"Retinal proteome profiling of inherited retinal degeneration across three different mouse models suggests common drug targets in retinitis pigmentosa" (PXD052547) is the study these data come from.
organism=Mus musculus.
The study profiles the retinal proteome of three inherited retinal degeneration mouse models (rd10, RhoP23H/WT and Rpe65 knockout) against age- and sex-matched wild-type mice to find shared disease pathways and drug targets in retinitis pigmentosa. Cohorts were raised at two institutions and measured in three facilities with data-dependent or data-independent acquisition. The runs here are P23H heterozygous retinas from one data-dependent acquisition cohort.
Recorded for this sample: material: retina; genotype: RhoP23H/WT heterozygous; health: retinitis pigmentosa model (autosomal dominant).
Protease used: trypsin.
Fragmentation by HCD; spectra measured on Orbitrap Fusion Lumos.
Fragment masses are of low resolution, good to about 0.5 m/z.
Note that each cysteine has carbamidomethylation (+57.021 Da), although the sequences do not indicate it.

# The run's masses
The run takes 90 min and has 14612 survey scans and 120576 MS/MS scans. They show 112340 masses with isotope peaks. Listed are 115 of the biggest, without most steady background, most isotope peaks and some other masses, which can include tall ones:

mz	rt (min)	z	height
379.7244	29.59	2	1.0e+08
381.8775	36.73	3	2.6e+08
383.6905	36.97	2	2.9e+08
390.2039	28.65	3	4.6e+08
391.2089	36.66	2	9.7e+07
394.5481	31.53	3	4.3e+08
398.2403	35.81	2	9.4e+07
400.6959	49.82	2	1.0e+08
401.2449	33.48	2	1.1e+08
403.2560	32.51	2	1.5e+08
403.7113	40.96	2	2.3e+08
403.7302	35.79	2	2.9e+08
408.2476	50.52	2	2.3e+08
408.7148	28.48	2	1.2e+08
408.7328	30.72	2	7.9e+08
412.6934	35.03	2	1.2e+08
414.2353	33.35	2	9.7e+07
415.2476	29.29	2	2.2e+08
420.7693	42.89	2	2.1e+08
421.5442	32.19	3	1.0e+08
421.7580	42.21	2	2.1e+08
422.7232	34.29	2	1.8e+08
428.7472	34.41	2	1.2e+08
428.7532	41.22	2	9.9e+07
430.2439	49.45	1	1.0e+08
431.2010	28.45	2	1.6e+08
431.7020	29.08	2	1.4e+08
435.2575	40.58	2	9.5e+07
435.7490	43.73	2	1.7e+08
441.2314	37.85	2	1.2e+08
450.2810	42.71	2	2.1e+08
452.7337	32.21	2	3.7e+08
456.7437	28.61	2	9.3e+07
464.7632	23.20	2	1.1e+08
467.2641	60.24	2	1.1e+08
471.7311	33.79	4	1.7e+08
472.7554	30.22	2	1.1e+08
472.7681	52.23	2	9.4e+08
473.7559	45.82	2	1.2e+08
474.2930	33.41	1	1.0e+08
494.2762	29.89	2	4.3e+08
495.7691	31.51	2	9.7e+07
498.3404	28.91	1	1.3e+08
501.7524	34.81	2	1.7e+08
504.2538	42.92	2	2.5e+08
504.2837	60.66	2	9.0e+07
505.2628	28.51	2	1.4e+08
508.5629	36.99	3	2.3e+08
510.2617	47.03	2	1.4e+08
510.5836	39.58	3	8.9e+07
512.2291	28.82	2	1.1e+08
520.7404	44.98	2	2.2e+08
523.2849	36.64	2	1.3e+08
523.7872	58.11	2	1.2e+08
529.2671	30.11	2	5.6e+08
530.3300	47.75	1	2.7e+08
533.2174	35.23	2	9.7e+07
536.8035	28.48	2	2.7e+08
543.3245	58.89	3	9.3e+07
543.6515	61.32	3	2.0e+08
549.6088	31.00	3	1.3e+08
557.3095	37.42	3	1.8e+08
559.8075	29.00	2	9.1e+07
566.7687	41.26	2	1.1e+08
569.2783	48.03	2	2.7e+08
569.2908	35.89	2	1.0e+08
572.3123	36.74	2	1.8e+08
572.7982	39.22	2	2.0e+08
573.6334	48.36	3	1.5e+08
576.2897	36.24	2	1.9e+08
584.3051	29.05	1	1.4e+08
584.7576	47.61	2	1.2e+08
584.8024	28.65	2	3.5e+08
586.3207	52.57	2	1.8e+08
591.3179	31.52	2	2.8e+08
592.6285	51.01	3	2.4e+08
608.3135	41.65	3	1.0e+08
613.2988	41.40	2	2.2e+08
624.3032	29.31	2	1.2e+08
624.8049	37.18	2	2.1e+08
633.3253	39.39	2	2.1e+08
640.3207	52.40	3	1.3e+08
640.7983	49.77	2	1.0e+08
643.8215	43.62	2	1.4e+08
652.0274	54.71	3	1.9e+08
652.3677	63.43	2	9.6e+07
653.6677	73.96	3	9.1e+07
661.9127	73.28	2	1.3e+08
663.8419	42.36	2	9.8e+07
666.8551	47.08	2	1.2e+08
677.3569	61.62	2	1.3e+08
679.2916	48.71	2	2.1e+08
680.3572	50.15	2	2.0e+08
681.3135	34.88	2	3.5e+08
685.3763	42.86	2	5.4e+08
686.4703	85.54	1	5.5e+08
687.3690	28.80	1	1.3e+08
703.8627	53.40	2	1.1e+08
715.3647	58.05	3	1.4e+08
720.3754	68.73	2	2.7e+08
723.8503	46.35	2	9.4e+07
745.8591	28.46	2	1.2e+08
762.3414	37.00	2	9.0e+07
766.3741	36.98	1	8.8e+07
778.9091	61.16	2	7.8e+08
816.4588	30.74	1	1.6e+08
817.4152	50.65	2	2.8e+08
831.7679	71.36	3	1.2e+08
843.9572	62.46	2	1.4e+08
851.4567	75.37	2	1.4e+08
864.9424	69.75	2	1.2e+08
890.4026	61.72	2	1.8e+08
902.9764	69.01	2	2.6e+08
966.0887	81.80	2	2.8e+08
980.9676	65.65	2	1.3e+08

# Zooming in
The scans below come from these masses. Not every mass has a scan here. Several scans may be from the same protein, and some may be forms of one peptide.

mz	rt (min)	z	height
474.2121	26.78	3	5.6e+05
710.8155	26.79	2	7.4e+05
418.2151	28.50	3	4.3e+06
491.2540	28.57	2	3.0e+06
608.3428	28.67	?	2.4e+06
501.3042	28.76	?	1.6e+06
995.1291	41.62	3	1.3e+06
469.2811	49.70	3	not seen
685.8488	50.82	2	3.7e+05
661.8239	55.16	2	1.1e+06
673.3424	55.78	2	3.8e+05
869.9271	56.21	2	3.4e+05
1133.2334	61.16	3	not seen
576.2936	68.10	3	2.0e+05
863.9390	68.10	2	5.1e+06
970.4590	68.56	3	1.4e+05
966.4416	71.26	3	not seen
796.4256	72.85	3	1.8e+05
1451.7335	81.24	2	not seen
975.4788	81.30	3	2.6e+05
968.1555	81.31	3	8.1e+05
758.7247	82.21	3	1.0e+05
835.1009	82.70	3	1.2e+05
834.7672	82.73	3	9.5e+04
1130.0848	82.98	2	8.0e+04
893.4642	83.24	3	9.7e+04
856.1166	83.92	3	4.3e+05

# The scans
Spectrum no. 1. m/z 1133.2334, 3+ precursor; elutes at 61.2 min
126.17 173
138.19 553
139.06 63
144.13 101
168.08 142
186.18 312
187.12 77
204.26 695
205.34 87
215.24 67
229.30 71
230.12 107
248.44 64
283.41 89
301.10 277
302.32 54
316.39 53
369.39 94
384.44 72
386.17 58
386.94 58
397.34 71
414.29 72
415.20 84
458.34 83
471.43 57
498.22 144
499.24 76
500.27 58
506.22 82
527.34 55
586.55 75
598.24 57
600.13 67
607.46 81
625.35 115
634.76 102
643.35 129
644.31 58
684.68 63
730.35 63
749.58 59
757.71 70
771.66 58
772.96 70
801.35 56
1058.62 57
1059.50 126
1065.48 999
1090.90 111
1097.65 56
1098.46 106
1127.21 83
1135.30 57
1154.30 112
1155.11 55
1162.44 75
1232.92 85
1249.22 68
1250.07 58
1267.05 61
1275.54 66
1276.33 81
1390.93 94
Annotated peaks: nothing assigned
Match: no confident match

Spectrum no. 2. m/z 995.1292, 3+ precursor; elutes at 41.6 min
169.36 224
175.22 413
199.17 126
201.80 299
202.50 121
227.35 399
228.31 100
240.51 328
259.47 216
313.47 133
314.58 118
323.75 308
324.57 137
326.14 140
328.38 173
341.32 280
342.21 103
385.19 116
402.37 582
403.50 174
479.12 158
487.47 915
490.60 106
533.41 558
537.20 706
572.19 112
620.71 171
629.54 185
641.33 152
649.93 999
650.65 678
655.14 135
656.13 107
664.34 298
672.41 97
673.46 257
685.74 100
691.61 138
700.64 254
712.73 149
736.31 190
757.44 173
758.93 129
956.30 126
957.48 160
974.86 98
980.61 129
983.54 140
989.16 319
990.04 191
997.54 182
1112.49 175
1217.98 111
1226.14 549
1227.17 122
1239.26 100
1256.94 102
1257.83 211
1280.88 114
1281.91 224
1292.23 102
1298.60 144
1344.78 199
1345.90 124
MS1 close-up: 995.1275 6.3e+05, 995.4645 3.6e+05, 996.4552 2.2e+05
Annotated peaks:
  175.22 y1
  201.80 y3^2
  259.47 y4^2
  323.75 y5^2
  402.37 y3
  403.50 y3+i
  487.47 y8^2
  533.41 b5
  537.20 y9^2
  629.54 b12^2 or y5-NH3
  649.93 y11^2
  700.64 y12^2
  956.30 b19^2
  989.16 prec-H2O^3
  997.54 b10-NH3
  1257.83 b12
  1344.78 b13
  1345.90 b13+i
Match: DSSSRPETGPNESPAATPEVPTEEDARR at M+1 (0.60); or DSSSRPETGPN[Deamidated]ESPAATPEVPTEEDARR (0.10)
The 1 Da shift has two readings: isotope or deamidation.
From: Retinol-binding protein 3 (Rbp3, P49194), if the peptide is right

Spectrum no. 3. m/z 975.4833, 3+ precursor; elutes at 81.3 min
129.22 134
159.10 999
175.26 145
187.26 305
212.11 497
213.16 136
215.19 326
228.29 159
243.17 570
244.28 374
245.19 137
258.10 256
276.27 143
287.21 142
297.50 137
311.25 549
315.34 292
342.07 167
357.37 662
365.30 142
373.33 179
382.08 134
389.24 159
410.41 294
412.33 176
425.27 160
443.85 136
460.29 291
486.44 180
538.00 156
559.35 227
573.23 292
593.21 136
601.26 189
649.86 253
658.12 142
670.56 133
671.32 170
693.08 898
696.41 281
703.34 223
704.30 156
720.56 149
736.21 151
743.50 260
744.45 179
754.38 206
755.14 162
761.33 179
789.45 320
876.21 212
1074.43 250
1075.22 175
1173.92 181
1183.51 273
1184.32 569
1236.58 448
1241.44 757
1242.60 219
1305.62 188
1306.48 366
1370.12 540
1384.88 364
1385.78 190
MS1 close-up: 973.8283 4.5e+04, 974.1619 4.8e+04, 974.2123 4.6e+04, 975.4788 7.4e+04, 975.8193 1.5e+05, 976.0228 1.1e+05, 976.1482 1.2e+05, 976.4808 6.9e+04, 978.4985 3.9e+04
Annotated peaks:
  159.10 immonium W
  175.26 y1
  187.26 b2
  276.27 y2
  287.21 y5^2 or a4
  315.34 b4
  389.24 y3
  460.29 y4
  538.00 y10^2
  559.35 b6
  573.23 y5
  693.08 y13^2
  703.34 b8
  720.56 b15^2
  743.50 y14^2
  789.45 y7
  1074.43 y10
  1173.92 y11
  1183.51 y23^2
  1241.44 y24^2
  1305.62 y25^2
  1370.12 y27^2
  1384.88 y13
  1385.78 y13+i
Match: SVGAEDGSSWEGVGVTPNVVVSSELALTR plus a sodium ion in place of a proton (+21.982 Da), site not determined (0.90)
From: Retinol-binding protein 3 (Rbp3, P49194)

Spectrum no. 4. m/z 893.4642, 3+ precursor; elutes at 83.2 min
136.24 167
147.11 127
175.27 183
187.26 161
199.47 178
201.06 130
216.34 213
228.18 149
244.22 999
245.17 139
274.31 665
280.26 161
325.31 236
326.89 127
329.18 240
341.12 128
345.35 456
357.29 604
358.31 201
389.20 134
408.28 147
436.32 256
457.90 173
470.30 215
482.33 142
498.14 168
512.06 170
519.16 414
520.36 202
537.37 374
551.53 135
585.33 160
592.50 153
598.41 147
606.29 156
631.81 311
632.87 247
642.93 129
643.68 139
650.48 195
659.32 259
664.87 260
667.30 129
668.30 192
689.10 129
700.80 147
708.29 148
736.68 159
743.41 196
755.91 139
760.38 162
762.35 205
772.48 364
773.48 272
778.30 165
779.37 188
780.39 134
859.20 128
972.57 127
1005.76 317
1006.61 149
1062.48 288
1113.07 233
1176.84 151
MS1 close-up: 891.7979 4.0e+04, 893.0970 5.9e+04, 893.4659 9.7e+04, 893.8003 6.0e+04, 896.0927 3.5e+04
Annotated peaks:
  136.24 immonium Y
  175.27 y1
  274.31 y2
  389.20 y3
  537.37 b5-H2O
  668.30 b6
  689.10 y11^2
  760.38 y6-H2O
  772.48 b14^2
  778.30 y6
  1005.76 y17^2
  1062.48 y18^2
  1113.07 y19^2
  1176.84 y20^2
Match: EPVQTLYSQSPALELDKFLEDVR at M+1 (0.50); or EPVQTLYSQ[Deamidated]SPALELDKFLEDVR (0.10)
From: Nuclear receptor-binding protein (Nrbp1, Q99J45), if the peptide is right

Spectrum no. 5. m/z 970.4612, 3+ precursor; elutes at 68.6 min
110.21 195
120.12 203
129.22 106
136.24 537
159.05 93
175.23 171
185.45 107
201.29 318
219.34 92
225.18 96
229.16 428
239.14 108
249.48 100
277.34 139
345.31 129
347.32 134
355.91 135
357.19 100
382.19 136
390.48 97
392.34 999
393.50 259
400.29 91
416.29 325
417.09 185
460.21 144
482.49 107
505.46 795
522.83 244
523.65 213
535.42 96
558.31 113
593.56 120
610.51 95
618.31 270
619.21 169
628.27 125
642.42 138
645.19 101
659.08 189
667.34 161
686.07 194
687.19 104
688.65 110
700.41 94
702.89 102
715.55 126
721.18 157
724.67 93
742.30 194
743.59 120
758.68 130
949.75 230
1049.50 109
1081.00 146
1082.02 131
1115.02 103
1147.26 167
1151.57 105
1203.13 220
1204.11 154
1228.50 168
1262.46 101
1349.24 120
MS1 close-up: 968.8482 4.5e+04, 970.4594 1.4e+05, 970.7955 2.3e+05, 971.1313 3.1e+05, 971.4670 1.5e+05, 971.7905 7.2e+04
Annotated peaks:
  110.21 immonium H
  120.12 immonium F
  136.24 immonium Y
  175.23 y1
  201.29 a2
  229.16 b2
  392.34 b3
  393.50 b3+i
  416.29 y3
  505.46 b4
  522.83 y8^2
  558.31 y9^2
  618.31 b5
  642.42 y5-NH3
  667.34 y11^2
  724.67 b14^2
  1081.00 y20^2
  1203.13 y22^2
  1262.46 y10
Match: DLYILMSHTSGSAAEAFAHTM[Oxidation]QDLQR (0.99)
From: Retinol-binding protein 3 (Rbp3, P49194)

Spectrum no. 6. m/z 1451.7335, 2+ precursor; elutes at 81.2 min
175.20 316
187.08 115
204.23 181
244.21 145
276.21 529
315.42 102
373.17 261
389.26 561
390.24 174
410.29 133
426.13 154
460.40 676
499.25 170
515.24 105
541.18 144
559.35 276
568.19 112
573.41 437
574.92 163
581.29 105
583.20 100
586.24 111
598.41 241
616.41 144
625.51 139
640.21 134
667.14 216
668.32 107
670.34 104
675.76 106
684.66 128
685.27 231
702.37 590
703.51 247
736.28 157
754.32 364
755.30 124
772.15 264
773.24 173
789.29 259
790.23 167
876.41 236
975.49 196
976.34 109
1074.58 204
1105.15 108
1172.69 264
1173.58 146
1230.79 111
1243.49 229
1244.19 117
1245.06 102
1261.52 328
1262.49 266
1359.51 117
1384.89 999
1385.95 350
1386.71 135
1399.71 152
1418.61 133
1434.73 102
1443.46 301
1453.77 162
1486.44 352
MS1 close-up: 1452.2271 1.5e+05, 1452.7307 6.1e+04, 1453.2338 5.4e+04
Against scan 3, this peptide measures about 21.98 Da lighter. Recurring here: that scan's y1, y2, y3, y4, y5, y7, y10 and y13. Moved by the same mass, divided by the ion's charge: that scan's y23^2 to 1172.69.
Annotated peaks:
  175.20 y1
  187.08 b2
  244.21 b3
  276.21 y2
  315.42 b4
  389.26 y3
  390.24 y3+i
  426.13 b5-H2O
  460.40 y4
  541.18 b6-H2O
  559.35 b6
  573.41 y5
  598.41 b7-H2O
  616.41 b7
  685.27 b8-H2O
  702.37 y6
  789.29 y7
  876.41 y8
  975.49 y9
  1074.58 y10
  1172.69 y23^2
  1243.49 b13-H2O
  1261.52 b13
  1262.49 b13+i
  1384.89 y13
  1385.95 y13+i
  1399.71 b15-H2O
Match: SVGAEDGSSWEGVGVTPNVVVSSELALTR (0.99)
From: Retinol-binding protein 3 (Rbp3, P49194)

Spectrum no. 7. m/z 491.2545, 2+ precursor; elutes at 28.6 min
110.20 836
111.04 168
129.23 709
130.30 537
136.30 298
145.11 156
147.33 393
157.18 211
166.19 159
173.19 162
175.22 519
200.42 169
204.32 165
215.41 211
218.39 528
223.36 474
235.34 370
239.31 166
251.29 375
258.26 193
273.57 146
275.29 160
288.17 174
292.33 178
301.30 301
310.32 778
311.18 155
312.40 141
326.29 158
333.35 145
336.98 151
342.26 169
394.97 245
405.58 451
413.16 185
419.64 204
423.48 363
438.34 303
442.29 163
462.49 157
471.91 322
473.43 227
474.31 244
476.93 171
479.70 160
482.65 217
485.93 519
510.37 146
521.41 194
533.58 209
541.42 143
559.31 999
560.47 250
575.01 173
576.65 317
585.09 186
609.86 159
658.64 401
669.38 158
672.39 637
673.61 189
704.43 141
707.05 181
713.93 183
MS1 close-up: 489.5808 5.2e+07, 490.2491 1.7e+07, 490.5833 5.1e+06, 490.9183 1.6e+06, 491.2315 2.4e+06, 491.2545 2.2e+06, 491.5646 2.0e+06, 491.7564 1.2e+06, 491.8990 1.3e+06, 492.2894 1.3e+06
Annotated peaks:
  110.20 immonium H
  129.23 y1-H2O
  147.33 y1
  173.19 b2
  218.39 y2
  292.33 b3-H2O
  310.32 b3
  333.35 y3
  336.98 y6^2
  405.58 y7^2
  423.48 b4
  462.49 y4
  482.65 prec-H2O^2
  559.31 y5
  560.47 y5+i
  672.39 y6
Match: TAHIPEDAK (0.99)
From: Retinol-binding protein 3 (Rbp3, P49194)

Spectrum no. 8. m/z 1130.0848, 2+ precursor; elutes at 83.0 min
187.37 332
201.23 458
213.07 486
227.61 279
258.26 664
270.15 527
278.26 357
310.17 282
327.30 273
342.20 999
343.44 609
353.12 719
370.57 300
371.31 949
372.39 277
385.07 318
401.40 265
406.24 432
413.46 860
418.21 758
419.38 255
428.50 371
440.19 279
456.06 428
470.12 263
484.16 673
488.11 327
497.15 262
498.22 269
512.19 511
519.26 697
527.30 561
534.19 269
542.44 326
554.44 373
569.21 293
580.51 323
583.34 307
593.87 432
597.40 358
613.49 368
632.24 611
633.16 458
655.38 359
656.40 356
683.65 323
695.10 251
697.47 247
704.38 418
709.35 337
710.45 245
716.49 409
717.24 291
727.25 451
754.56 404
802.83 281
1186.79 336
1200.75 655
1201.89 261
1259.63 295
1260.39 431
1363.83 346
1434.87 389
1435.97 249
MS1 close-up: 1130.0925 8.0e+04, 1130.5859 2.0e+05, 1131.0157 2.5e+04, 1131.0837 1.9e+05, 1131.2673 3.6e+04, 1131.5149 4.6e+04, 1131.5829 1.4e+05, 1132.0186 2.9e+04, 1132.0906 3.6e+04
Annotated peaks:
  258.26 b3
  278.26 y2
  371.31 b4
  372.39 b4+i
  484.16 b5
  554.44 y4
  655.38 y5
  716.49 y13^2
  1259.63 y11
Match: SVAILTSGVTAGAAEEFTYIMK (0.90)
From: Retinol-binding protein 3 (Rbp3, P49194)

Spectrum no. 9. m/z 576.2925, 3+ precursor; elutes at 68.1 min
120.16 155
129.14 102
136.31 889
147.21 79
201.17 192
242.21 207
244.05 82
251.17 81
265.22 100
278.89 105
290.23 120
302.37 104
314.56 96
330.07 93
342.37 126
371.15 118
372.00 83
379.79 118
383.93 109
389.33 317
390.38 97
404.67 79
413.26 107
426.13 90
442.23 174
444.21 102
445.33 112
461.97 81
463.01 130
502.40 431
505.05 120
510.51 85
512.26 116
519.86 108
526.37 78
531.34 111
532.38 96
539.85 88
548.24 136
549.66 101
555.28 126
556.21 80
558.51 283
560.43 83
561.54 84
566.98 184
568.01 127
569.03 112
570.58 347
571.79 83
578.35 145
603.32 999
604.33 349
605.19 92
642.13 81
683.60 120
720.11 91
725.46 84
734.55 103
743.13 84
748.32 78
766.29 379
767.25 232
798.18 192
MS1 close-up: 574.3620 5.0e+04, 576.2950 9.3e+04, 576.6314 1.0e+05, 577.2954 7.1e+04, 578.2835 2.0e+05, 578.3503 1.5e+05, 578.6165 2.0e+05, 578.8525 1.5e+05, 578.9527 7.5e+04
Annotated peaks:
  136.31 immonium Y
  242.21 b2
  290.23 y2
  371.15 b3
  389.33 y3
  390.38 y3+i
  442.23 b4
  502.40 y4
  555.28 b5
  570.58 prec-H2O^3
  603.32 y5
  604.33 y5+i
  748.32 y6-H2O
  766.29 y6
  767.25 y6+i
Match: LQEALQDYYTLVDR (0.99)
From: Retinol-binding protein 3 (Rbp3, P49194)

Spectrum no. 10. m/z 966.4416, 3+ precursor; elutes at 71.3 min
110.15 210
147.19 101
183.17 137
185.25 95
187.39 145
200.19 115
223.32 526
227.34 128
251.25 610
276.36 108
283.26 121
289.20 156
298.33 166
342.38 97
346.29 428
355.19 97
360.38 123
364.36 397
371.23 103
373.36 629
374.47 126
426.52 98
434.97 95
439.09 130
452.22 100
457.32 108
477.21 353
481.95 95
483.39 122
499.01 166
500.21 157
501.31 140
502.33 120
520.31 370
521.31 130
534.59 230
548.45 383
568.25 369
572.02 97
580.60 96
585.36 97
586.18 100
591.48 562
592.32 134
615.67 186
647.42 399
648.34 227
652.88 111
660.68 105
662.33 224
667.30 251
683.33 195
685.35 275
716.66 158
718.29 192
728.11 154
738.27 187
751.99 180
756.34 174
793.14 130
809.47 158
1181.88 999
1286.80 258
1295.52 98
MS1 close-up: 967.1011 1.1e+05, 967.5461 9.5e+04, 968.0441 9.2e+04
Annotated peaks:
  147.19 y1
  342.38 y5^2
  355.19 y3-H2O
  373.36 y3
  374.47 y3+i
  457.32 b4
  520.31 y4
  521.31 y4+i
  568.25 b5-H2O
  586.18 b5
  591.48 y9^2
  667.30 b6-H2O
  683.33 y5
  685.35 b6
  716.66 b14^2
  738.27 b7-H2O
  751.99 b15^2
  756.34 b7
Match: EPTEEVAGGSEGCQATLPICQYFPEK (0.90)
From: Guanylate cyclase soluble subunit alpha-1 (Gucy1a1, Q9ERL9)

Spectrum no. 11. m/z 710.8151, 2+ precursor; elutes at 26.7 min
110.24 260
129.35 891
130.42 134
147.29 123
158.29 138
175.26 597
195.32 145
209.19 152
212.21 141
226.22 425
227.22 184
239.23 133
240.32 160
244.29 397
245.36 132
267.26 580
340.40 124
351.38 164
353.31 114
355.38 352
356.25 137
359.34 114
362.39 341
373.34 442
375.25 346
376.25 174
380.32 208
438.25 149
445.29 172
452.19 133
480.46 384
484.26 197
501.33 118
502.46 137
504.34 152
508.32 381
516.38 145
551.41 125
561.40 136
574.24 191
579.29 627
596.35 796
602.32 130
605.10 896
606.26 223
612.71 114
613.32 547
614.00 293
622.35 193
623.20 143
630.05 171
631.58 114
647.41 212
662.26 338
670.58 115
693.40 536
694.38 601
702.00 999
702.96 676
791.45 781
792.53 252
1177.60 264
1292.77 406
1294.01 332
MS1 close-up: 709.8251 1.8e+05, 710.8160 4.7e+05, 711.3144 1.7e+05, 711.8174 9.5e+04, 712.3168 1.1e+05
Annotated peaks:
  158.29 y1-NH3
  175.26 y1
  226.22 b2-H2O
  244.29 b2
  355.38 b3-H2O
  373.34 b3
  375.25 y3
  484.26 b4-NH3
  501.33 b4
  504.34 y4
  602.32 a5
  605.10 y5
  606.26 y5+i
  613.32 b5-NH3
  702.00 prec-H2O^2
  791.45 y7
  792.53 y7+i
  1177.60 y10
  1292.77 y11
Match: KDEQEGETEAER (0.99)
From: Sodium/potassium/calcium exchanger 1 (Slc24a1, Q91WD8)

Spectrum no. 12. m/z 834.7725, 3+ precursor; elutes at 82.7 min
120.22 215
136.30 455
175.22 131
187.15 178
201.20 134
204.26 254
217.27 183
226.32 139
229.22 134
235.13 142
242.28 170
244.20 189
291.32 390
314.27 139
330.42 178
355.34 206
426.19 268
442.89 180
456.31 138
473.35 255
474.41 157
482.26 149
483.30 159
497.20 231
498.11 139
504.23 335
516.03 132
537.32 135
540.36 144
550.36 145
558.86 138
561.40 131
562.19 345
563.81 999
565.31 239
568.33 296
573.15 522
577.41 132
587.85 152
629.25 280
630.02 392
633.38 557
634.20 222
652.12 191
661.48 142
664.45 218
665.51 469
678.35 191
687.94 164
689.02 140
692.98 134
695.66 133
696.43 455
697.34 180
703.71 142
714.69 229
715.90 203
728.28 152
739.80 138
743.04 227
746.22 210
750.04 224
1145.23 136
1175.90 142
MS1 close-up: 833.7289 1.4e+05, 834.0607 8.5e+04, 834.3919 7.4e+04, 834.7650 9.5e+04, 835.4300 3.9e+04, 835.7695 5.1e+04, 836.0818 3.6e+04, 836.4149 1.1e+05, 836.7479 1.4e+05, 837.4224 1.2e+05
Annotated peaks:
  136.30 immonium Y
  187.15 y2-NH3
  204.26 y2
  291.32 y3
  426.19 b4
  497.20 b5
  504.23 y5
  540.36 a6
  550.36 b6-H2O
  568.33 b6
  587.85 y11^2
  629.25 b12^2
  633.38 y6
  634.20 y6+i
  678.35 b7-H2O
  696.43 b7
  697.34 b7+i
  714.69 b14^2
  750.04 b15^2
Match: SPQLAAQPSTYLAVAEELENVSGK (0.90)
From: Retinol dehydrogenase 13 (Rdh13, Q8CEE7)

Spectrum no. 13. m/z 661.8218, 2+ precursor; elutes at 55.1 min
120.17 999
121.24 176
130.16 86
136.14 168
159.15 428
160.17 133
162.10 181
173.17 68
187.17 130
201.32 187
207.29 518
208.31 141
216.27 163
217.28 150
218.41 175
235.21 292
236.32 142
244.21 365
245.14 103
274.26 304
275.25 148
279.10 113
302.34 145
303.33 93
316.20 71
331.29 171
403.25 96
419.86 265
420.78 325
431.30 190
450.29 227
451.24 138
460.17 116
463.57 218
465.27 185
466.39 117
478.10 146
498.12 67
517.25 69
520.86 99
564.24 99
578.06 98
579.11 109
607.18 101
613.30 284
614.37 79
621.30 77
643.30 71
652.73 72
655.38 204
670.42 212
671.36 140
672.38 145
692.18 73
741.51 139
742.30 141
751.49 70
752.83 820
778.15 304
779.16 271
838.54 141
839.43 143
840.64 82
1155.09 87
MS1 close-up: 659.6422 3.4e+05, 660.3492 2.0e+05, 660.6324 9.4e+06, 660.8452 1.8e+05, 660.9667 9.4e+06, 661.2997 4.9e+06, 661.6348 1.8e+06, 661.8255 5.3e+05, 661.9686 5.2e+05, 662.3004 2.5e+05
Annotated peaks:
  120.17 immonium F
  173.17 a2
  201.32 b2
  274.26 y2
  316.20 b3
  403.25 y3 or a4
  431.30 b4
  460.17 y4
  607.18 y5
  778.15 y7
Match: LSDDIGNFGEVR at M+1 (0.65); or LSDDIGN[Deamidated]FGEVR (0.10)
The 1 Da shift has two readings: isotope or deamidation.
From: Sodium- and chloride-dependent glycine transporter 1 (Slc6a9, P28571), if the peptide is right

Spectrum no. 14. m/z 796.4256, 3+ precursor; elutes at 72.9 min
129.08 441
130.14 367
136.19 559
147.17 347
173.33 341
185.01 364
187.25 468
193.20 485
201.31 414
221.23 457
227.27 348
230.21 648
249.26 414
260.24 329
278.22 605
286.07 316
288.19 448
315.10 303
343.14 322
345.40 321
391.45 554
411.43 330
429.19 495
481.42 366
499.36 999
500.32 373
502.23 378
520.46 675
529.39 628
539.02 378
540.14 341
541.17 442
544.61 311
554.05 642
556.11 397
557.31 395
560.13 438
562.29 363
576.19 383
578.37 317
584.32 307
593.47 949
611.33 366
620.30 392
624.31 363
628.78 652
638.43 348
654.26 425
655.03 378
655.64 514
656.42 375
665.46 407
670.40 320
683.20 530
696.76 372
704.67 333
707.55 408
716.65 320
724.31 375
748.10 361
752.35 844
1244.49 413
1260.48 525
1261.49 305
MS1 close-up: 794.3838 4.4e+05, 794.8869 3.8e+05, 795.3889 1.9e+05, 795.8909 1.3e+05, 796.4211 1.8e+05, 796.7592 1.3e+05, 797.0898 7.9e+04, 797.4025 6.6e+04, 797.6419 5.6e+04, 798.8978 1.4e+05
Against scan 8, this peptide measures about 128.10 Da heavier. Recurring here: that scan's y2 and y13^2. Shifted by that mass: that scan's b4 to 499.36 (b5 here).
Annotated peaks:
  136.19 immonium Y
  147.17 y1
  260.24 y2-H2O
  278.22 y2
  391.45 y3
  499.36 b5
  500.32 b5+i
  529.39 b11^2
  593.47 b13^2
  628.78 b14^2
  655.64 y5 or b15-H2O^2
  716.65 y13^2
Match: KSVAILTSGVTAGAAEEFTYIMK (0.99)
From: Retinol-binding protein 3 (Rbp3, P49194)

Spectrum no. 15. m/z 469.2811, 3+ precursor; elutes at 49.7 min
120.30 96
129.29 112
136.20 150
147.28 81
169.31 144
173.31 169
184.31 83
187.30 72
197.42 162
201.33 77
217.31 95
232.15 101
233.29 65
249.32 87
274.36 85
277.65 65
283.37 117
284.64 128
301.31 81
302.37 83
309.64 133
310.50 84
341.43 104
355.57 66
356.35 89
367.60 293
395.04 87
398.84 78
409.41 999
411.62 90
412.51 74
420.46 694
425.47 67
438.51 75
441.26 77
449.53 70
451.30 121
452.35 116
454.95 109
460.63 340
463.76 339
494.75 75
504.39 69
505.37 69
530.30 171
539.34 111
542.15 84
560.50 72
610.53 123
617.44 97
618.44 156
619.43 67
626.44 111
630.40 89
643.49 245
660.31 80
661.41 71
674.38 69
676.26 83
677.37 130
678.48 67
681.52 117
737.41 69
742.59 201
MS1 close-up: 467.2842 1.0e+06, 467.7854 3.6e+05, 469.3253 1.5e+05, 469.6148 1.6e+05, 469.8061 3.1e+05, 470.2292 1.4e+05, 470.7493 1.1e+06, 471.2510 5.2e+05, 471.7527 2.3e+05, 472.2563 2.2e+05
Annotated peaks: nothing assigned
Match: no reliable match

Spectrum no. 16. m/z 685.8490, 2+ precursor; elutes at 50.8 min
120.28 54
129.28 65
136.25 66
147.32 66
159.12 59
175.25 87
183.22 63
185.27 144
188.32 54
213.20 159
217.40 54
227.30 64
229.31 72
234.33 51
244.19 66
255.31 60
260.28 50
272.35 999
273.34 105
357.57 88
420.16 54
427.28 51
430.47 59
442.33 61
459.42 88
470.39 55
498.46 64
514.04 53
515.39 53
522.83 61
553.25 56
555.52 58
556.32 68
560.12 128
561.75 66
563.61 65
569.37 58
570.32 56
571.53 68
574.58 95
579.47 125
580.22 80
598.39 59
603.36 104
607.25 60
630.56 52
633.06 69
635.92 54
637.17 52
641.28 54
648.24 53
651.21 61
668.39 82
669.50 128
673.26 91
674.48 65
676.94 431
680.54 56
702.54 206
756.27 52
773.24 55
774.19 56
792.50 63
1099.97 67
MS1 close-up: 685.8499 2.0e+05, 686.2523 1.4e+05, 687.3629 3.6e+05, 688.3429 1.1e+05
Annotated peaks:
  175.25 y1
  229.31 b2
  255.31 y2-NH3
  272.35 y2 or a3
  470.39 b5
  498.46 y4-H2O
  598.39 b6
  603.36 y5
  669.50 b7
  676.94 prec-H2O^2
  702.54 y6
Match: LN[Deamidated]AGLQAVSEDPR (0.98)
From: Retinol-binding protein 3 (Rbp3, P49194)

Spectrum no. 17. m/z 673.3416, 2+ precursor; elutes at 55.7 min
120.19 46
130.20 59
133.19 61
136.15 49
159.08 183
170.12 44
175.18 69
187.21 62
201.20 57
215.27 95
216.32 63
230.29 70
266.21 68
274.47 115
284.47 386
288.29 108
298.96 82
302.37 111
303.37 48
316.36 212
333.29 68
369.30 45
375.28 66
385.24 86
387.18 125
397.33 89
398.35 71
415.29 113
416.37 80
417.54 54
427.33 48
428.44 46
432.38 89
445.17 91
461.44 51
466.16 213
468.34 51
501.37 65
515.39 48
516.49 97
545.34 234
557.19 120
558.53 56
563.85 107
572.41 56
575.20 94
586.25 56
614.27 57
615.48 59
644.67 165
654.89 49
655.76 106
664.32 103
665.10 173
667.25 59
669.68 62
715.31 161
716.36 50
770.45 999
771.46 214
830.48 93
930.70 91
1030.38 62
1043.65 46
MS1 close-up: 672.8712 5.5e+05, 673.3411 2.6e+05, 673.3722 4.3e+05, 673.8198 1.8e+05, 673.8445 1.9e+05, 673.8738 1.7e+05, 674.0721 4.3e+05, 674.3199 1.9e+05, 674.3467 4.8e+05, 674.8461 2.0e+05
Annotated peaks:
  175.18 y1
  288.29 a2
  316.36 b2 or y3-NH3
  333.29 y3
  415.29 y4-NH3
  427.33 b3-H2O
  432.38 y4
  445.17 b3
  545.34 y5
  664.32 prec-H2O^2
  715.31 y7
  716.36 y7+i
  830.48 y8
Match: WEEADAVIVSAR (0.99)
From: Ceramide synthase (Tlcd3b, Q7TNV1)

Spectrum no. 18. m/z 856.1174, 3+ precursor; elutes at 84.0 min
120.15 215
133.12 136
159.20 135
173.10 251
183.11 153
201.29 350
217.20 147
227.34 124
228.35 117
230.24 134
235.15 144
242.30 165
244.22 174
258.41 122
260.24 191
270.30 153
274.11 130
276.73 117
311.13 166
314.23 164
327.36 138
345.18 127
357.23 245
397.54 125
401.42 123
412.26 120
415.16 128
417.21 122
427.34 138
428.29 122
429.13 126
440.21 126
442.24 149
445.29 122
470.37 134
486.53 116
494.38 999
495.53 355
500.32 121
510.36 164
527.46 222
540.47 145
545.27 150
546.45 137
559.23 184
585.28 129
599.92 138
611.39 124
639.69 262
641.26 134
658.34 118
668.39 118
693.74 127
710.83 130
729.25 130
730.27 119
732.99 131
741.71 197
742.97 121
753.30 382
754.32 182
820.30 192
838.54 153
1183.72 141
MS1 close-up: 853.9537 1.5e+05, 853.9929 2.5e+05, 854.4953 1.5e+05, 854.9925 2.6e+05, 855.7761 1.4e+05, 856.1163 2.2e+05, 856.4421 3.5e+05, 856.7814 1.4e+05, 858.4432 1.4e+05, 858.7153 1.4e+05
Annotated peaks:
  173.10 a2
  183.11 b2-H2O
  201.29 b2
  260.24 y2
  417.21 b4
  494.38 y4
  495.53 y4+i
  545.27 b6
  658.34 b7
  668.39 y12^2
  753.30 y7
  754.32 y7+i
Match: VTSEGALAEMLGADLQILSGDPHLK at M+1 (0.80); or VTSEGALAEMLGADLQ[Deamidated]ILSGDPHLK (0.05)
The 1 Da shift has two readings: isotope or deamidation.
From: Retinol-binding protein 3 (Rbp3, P49194)

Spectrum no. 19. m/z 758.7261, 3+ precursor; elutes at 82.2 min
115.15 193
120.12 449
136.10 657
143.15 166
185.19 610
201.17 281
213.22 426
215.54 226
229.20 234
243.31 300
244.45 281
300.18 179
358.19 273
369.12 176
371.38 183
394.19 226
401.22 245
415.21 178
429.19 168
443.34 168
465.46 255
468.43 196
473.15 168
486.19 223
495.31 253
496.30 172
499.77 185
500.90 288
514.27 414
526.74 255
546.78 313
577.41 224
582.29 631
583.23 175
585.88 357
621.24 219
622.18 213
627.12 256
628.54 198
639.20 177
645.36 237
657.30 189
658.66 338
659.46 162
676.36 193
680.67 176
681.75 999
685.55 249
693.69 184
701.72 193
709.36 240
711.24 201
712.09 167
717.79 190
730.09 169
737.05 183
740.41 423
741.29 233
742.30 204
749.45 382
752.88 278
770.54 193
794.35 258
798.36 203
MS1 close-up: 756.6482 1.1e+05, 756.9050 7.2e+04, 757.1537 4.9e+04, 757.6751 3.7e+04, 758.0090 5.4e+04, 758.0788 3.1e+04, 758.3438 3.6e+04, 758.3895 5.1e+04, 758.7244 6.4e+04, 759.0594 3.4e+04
Annotated peaks:
  136.10 immonium Y
  185.19 a2
  213.22 b2
  300.18 b3
  394.19 y3
  468.43 b5-H2O
  495.31 y4
  582.29 y5
  583.23 y5+i
  585.88 b12-H2O^2
  658.66 b14^2
  685.55 b7
  740.41 b15^2
  794.35 y7
Match: LVSSVQAIMASTAGYIVSTSCK at M+1 (0.90)
From: Ceramide synthase (Tlcd3b, Q7TNV1)

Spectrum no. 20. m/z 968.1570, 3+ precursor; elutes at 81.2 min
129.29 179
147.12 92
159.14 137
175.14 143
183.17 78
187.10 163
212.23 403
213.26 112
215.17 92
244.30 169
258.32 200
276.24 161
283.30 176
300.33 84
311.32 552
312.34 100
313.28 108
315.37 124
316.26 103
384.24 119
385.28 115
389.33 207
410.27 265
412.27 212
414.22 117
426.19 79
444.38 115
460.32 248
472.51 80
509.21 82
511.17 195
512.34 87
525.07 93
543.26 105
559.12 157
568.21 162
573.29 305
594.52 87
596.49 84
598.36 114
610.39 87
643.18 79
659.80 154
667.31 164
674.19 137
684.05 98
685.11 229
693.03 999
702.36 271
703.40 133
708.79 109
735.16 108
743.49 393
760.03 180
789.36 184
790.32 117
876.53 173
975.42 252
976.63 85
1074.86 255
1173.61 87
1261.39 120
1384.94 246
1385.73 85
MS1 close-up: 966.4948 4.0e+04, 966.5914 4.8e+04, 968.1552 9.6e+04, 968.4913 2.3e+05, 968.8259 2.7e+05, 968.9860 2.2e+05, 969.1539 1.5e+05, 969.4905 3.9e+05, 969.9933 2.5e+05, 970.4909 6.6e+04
Same neutral mass as scan 6, in a different charge state and at about the same time. The peaks in common include scan 6's y4, y5, y6, y7, y8, y9, y10 and y13.
Annotated peaks:
  159.14 immonium W
  175.14 y1
  187.10 b2
  244.30 b3
  276.24 y2
  315.37 b4
  389.33 y3
  426.19 b5-H2O
  444.38 b5
  460.32 y4
  559.12 b6
  573.29 y5
  598.36 b7-H2O
  659.80 b14^2
  693.03 y13^2
  702.36 y6
  743.49 y14^2
  760.03 b16^2
  789.36 y7
  876.53 y8
  975.42 y9
  1074.86 y10
  1173.61 y11
  1261.39 b13
  1384.94 y13
Match: SVGAEDGSSWEGVGVTPNVVVSSELALTR (0.99)
From: Retinol-binding protein 3 (Rbp3, P49194)

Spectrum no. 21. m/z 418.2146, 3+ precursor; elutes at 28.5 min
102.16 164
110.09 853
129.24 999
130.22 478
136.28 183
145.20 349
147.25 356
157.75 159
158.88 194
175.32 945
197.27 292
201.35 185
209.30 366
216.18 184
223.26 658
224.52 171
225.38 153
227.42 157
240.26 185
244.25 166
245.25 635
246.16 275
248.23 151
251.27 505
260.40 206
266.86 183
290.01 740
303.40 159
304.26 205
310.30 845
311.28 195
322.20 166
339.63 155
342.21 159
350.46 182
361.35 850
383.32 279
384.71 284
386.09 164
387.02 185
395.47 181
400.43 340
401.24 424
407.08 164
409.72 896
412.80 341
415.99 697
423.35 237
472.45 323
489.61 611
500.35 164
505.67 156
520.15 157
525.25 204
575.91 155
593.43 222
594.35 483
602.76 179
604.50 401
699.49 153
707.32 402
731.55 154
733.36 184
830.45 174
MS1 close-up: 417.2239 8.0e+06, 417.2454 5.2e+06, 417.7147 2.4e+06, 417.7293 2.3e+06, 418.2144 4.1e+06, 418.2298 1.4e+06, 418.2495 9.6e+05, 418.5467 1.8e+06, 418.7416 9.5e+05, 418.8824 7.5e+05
Relative to scan 7, the neutral mass is about 271.13 Da heavier. The peaks in common include scan 7's b3 and b4. Shifted by that mass, divided by the ion's charge: that scan's y2 to 489.61 (y4 here), y3 to 604.50 (y5 here), y6^2 to 472.45 (y8^2 here).
Annotated peaks:
  110.09 immonium H
  145.20 a2
  175.32 y1
  245.25 y6^3 or y4^2
  310.30 b3
  361.35 y9^3
  415.99 y7^2
  423.35 b4
  472.45 y8^2
  489.61 y4
  604.50 y5
Match: TAHIPEDAKDR (0.99)
From: Retinol-binding protein 3 (Rbp3, P49194)

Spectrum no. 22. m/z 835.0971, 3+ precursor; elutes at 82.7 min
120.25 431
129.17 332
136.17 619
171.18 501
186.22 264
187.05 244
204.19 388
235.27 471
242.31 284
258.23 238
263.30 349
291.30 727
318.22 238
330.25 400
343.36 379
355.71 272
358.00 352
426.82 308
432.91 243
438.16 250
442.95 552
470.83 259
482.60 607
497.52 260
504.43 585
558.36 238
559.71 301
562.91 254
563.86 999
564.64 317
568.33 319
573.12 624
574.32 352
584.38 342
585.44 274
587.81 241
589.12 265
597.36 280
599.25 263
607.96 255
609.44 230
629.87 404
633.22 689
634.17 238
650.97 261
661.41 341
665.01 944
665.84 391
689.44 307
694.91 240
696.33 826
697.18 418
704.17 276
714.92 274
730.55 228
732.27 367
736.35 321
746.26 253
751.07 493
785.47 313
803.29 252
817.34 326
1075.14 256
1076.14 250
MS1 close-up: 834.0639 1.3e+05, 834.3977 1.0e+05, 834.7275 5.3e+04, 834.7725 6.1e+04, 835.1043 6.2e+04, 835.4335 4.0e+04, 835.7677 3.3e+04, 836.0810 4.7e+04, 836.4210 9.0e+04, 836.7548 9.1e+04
Annotated peaks:
  129.17 y1-H2O
  136.17 immonium Y
  186.22 y2-H2O
  204.19 y2
  291.30 y3
  497.52 b5
  504.43 y5
  568.33 b6
  587.81 y11^2
  633.22 y6
  634.17 y6+i
  665.01 b13^2
  696.33 b7
  697.18 b7+i
  746.26 y7
Match: SPQLAAQPSTYLAVAEELENVSGK at M+1 (0.85)
From: Retinol dehydrogenase 13 (Rdh13, Q8CEE7)

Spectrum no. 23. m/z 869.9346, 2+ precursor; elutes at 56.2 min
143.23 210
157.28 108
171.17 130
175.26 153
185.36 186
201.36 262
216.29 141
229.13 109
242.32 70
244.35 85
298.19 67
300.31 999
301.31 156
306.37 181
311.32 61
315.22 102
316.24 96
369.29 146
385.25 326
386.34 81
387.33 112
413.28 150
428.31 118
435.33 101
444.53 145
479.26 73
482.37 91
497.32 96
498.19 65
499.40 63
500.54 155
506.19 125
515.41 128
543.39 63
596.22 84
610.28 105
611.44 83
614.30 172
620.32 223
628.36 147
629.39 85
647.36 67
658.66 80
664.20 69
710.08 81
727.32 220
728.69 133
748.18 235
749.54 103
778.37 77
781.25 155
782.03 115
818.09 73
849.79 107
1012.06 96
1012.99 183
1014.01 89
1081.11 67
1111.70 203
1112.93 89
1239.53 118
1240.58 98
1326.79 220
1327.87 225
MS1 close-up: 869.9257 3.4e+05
Annotated peaks:
  157.28 a2 or y1-H2O
  175.26 y1
  185.36 b2
  300.31 b3
  306.37 y2
  385.25 a4
  413.28 b4
  435.33 y3
  482.37 b5-H2O
  500.54 b5
  506.19 y4
  620.32 y5
  628.36 b6
  664.20 y11^2
  1111.70 y9
  1239.53 y10
  1240.58 y10+i
  1326.79 y11
  1327.87 y11+i
Match: IADISQVYTQNAEMR (0.90)
From: Proteasome subunit alpha type-6 (Psma6, Q9QUM9)

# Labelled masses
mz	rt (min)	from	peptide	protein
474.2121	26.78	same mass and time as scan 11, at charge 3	KDEQEGETEAER	Slc24a1
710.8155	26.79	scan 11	KDEQEGETEAER	Slc24a1
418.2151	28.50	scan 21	TAHIPEDAKDR	Rbp3
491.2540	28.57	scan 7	TAHIPEDAK	Rbp3
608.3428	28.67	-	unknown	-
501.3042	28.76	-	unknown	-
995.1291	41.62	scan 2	DSSSRPETGPNESPAATPEVPTEEDARR at M+1 (uncertain)	Rbp3, if the peptide is right
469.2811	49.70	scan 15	unknown	-
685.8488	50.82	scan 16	LN[Deamidated]AGLQAVSEDPR	Rbp3
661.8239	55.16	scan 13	LSDDIGNFGEVR at M+1 (uncertain)	Slc6a9, if the peptide is right
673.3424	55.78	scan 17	WEEADAVIVSAR	Tlcd3b
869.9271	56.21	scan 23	IADISQVYTQNAEMR	Psma6
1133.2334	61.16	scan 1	unknown	-
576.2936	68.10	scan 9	LQEALQDYYTLVDR	Rbp3
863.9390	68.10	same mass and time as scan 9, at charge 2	LQEALQDYYTLVDR	Rbp3
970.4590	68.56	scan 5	DLYILMSHTSGSAAEAFAHTM[Oxidation]QDLQR	Rbp3
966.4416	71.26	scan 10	EPTEEVAGGSEGCQATLPICQYFPEK	Gucy1a1
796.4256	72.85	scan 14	KSVAILTSGVTAGAAEEFTYIMK	Rbp3
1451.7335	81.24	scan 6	SVGAEDGSSWEGVGVTPNVVVSSELALTR	Rbp3
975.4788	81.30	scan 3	SVGAEDGSSWEGVGVTPNVVVSSELALTR, carrying a sodium ion in place of a proton (+21.982 Da) at an undetermined site	Rbp3
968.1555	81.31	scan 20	SVGAEDGSSWEGVGVTPNVVVSSELALTR	Rbp3
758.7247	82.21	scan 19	LVSSVQAIMASTAGYIVSTSCK at M+1	Tlcd3b
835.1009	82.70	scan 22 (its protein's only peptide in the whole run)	SPQLAAQPSTYLAVAEELENVSGK at M+1	Rdh13 (rests on one peptide)
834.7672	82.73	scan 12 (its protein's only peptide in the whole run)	SPQLAAQPSTYLAVAEELENVSGK	Rdh13 (rests on one peptide)
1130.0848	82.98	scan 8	SVAILTSGVTAGAAEEFTYIMK	Rbp3
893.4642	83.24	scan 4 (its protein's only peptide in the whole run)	EPVQTLYSQSPALELDKFLEDVR at M+1 (uncertain)	Nrbp1, if the peptide is right (rests on one peptide)
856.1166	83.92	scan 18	VTSEGALAEMLGADLQILSGDPHLK at M+1 (uncertain)	Rbp3

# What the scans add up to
- Scans 3, 5, 6, 7, 8, 9, 14, 16, 18, 20 and 21: 9 peptides of Retinol-binding protein 3 (Rbp3, P49194). These scans cover residues 333-346, 372-384, 837-862, 973-1008, 1135-1157 and 1195-1223 of its 1234 residues. Scan 2 may belong here too.
- Scans 17 and 19: 2 peptides of Ceramide synthase (Tlcd3b, Q7TNV1). These scans cover residues 31-64 of its 275 residues.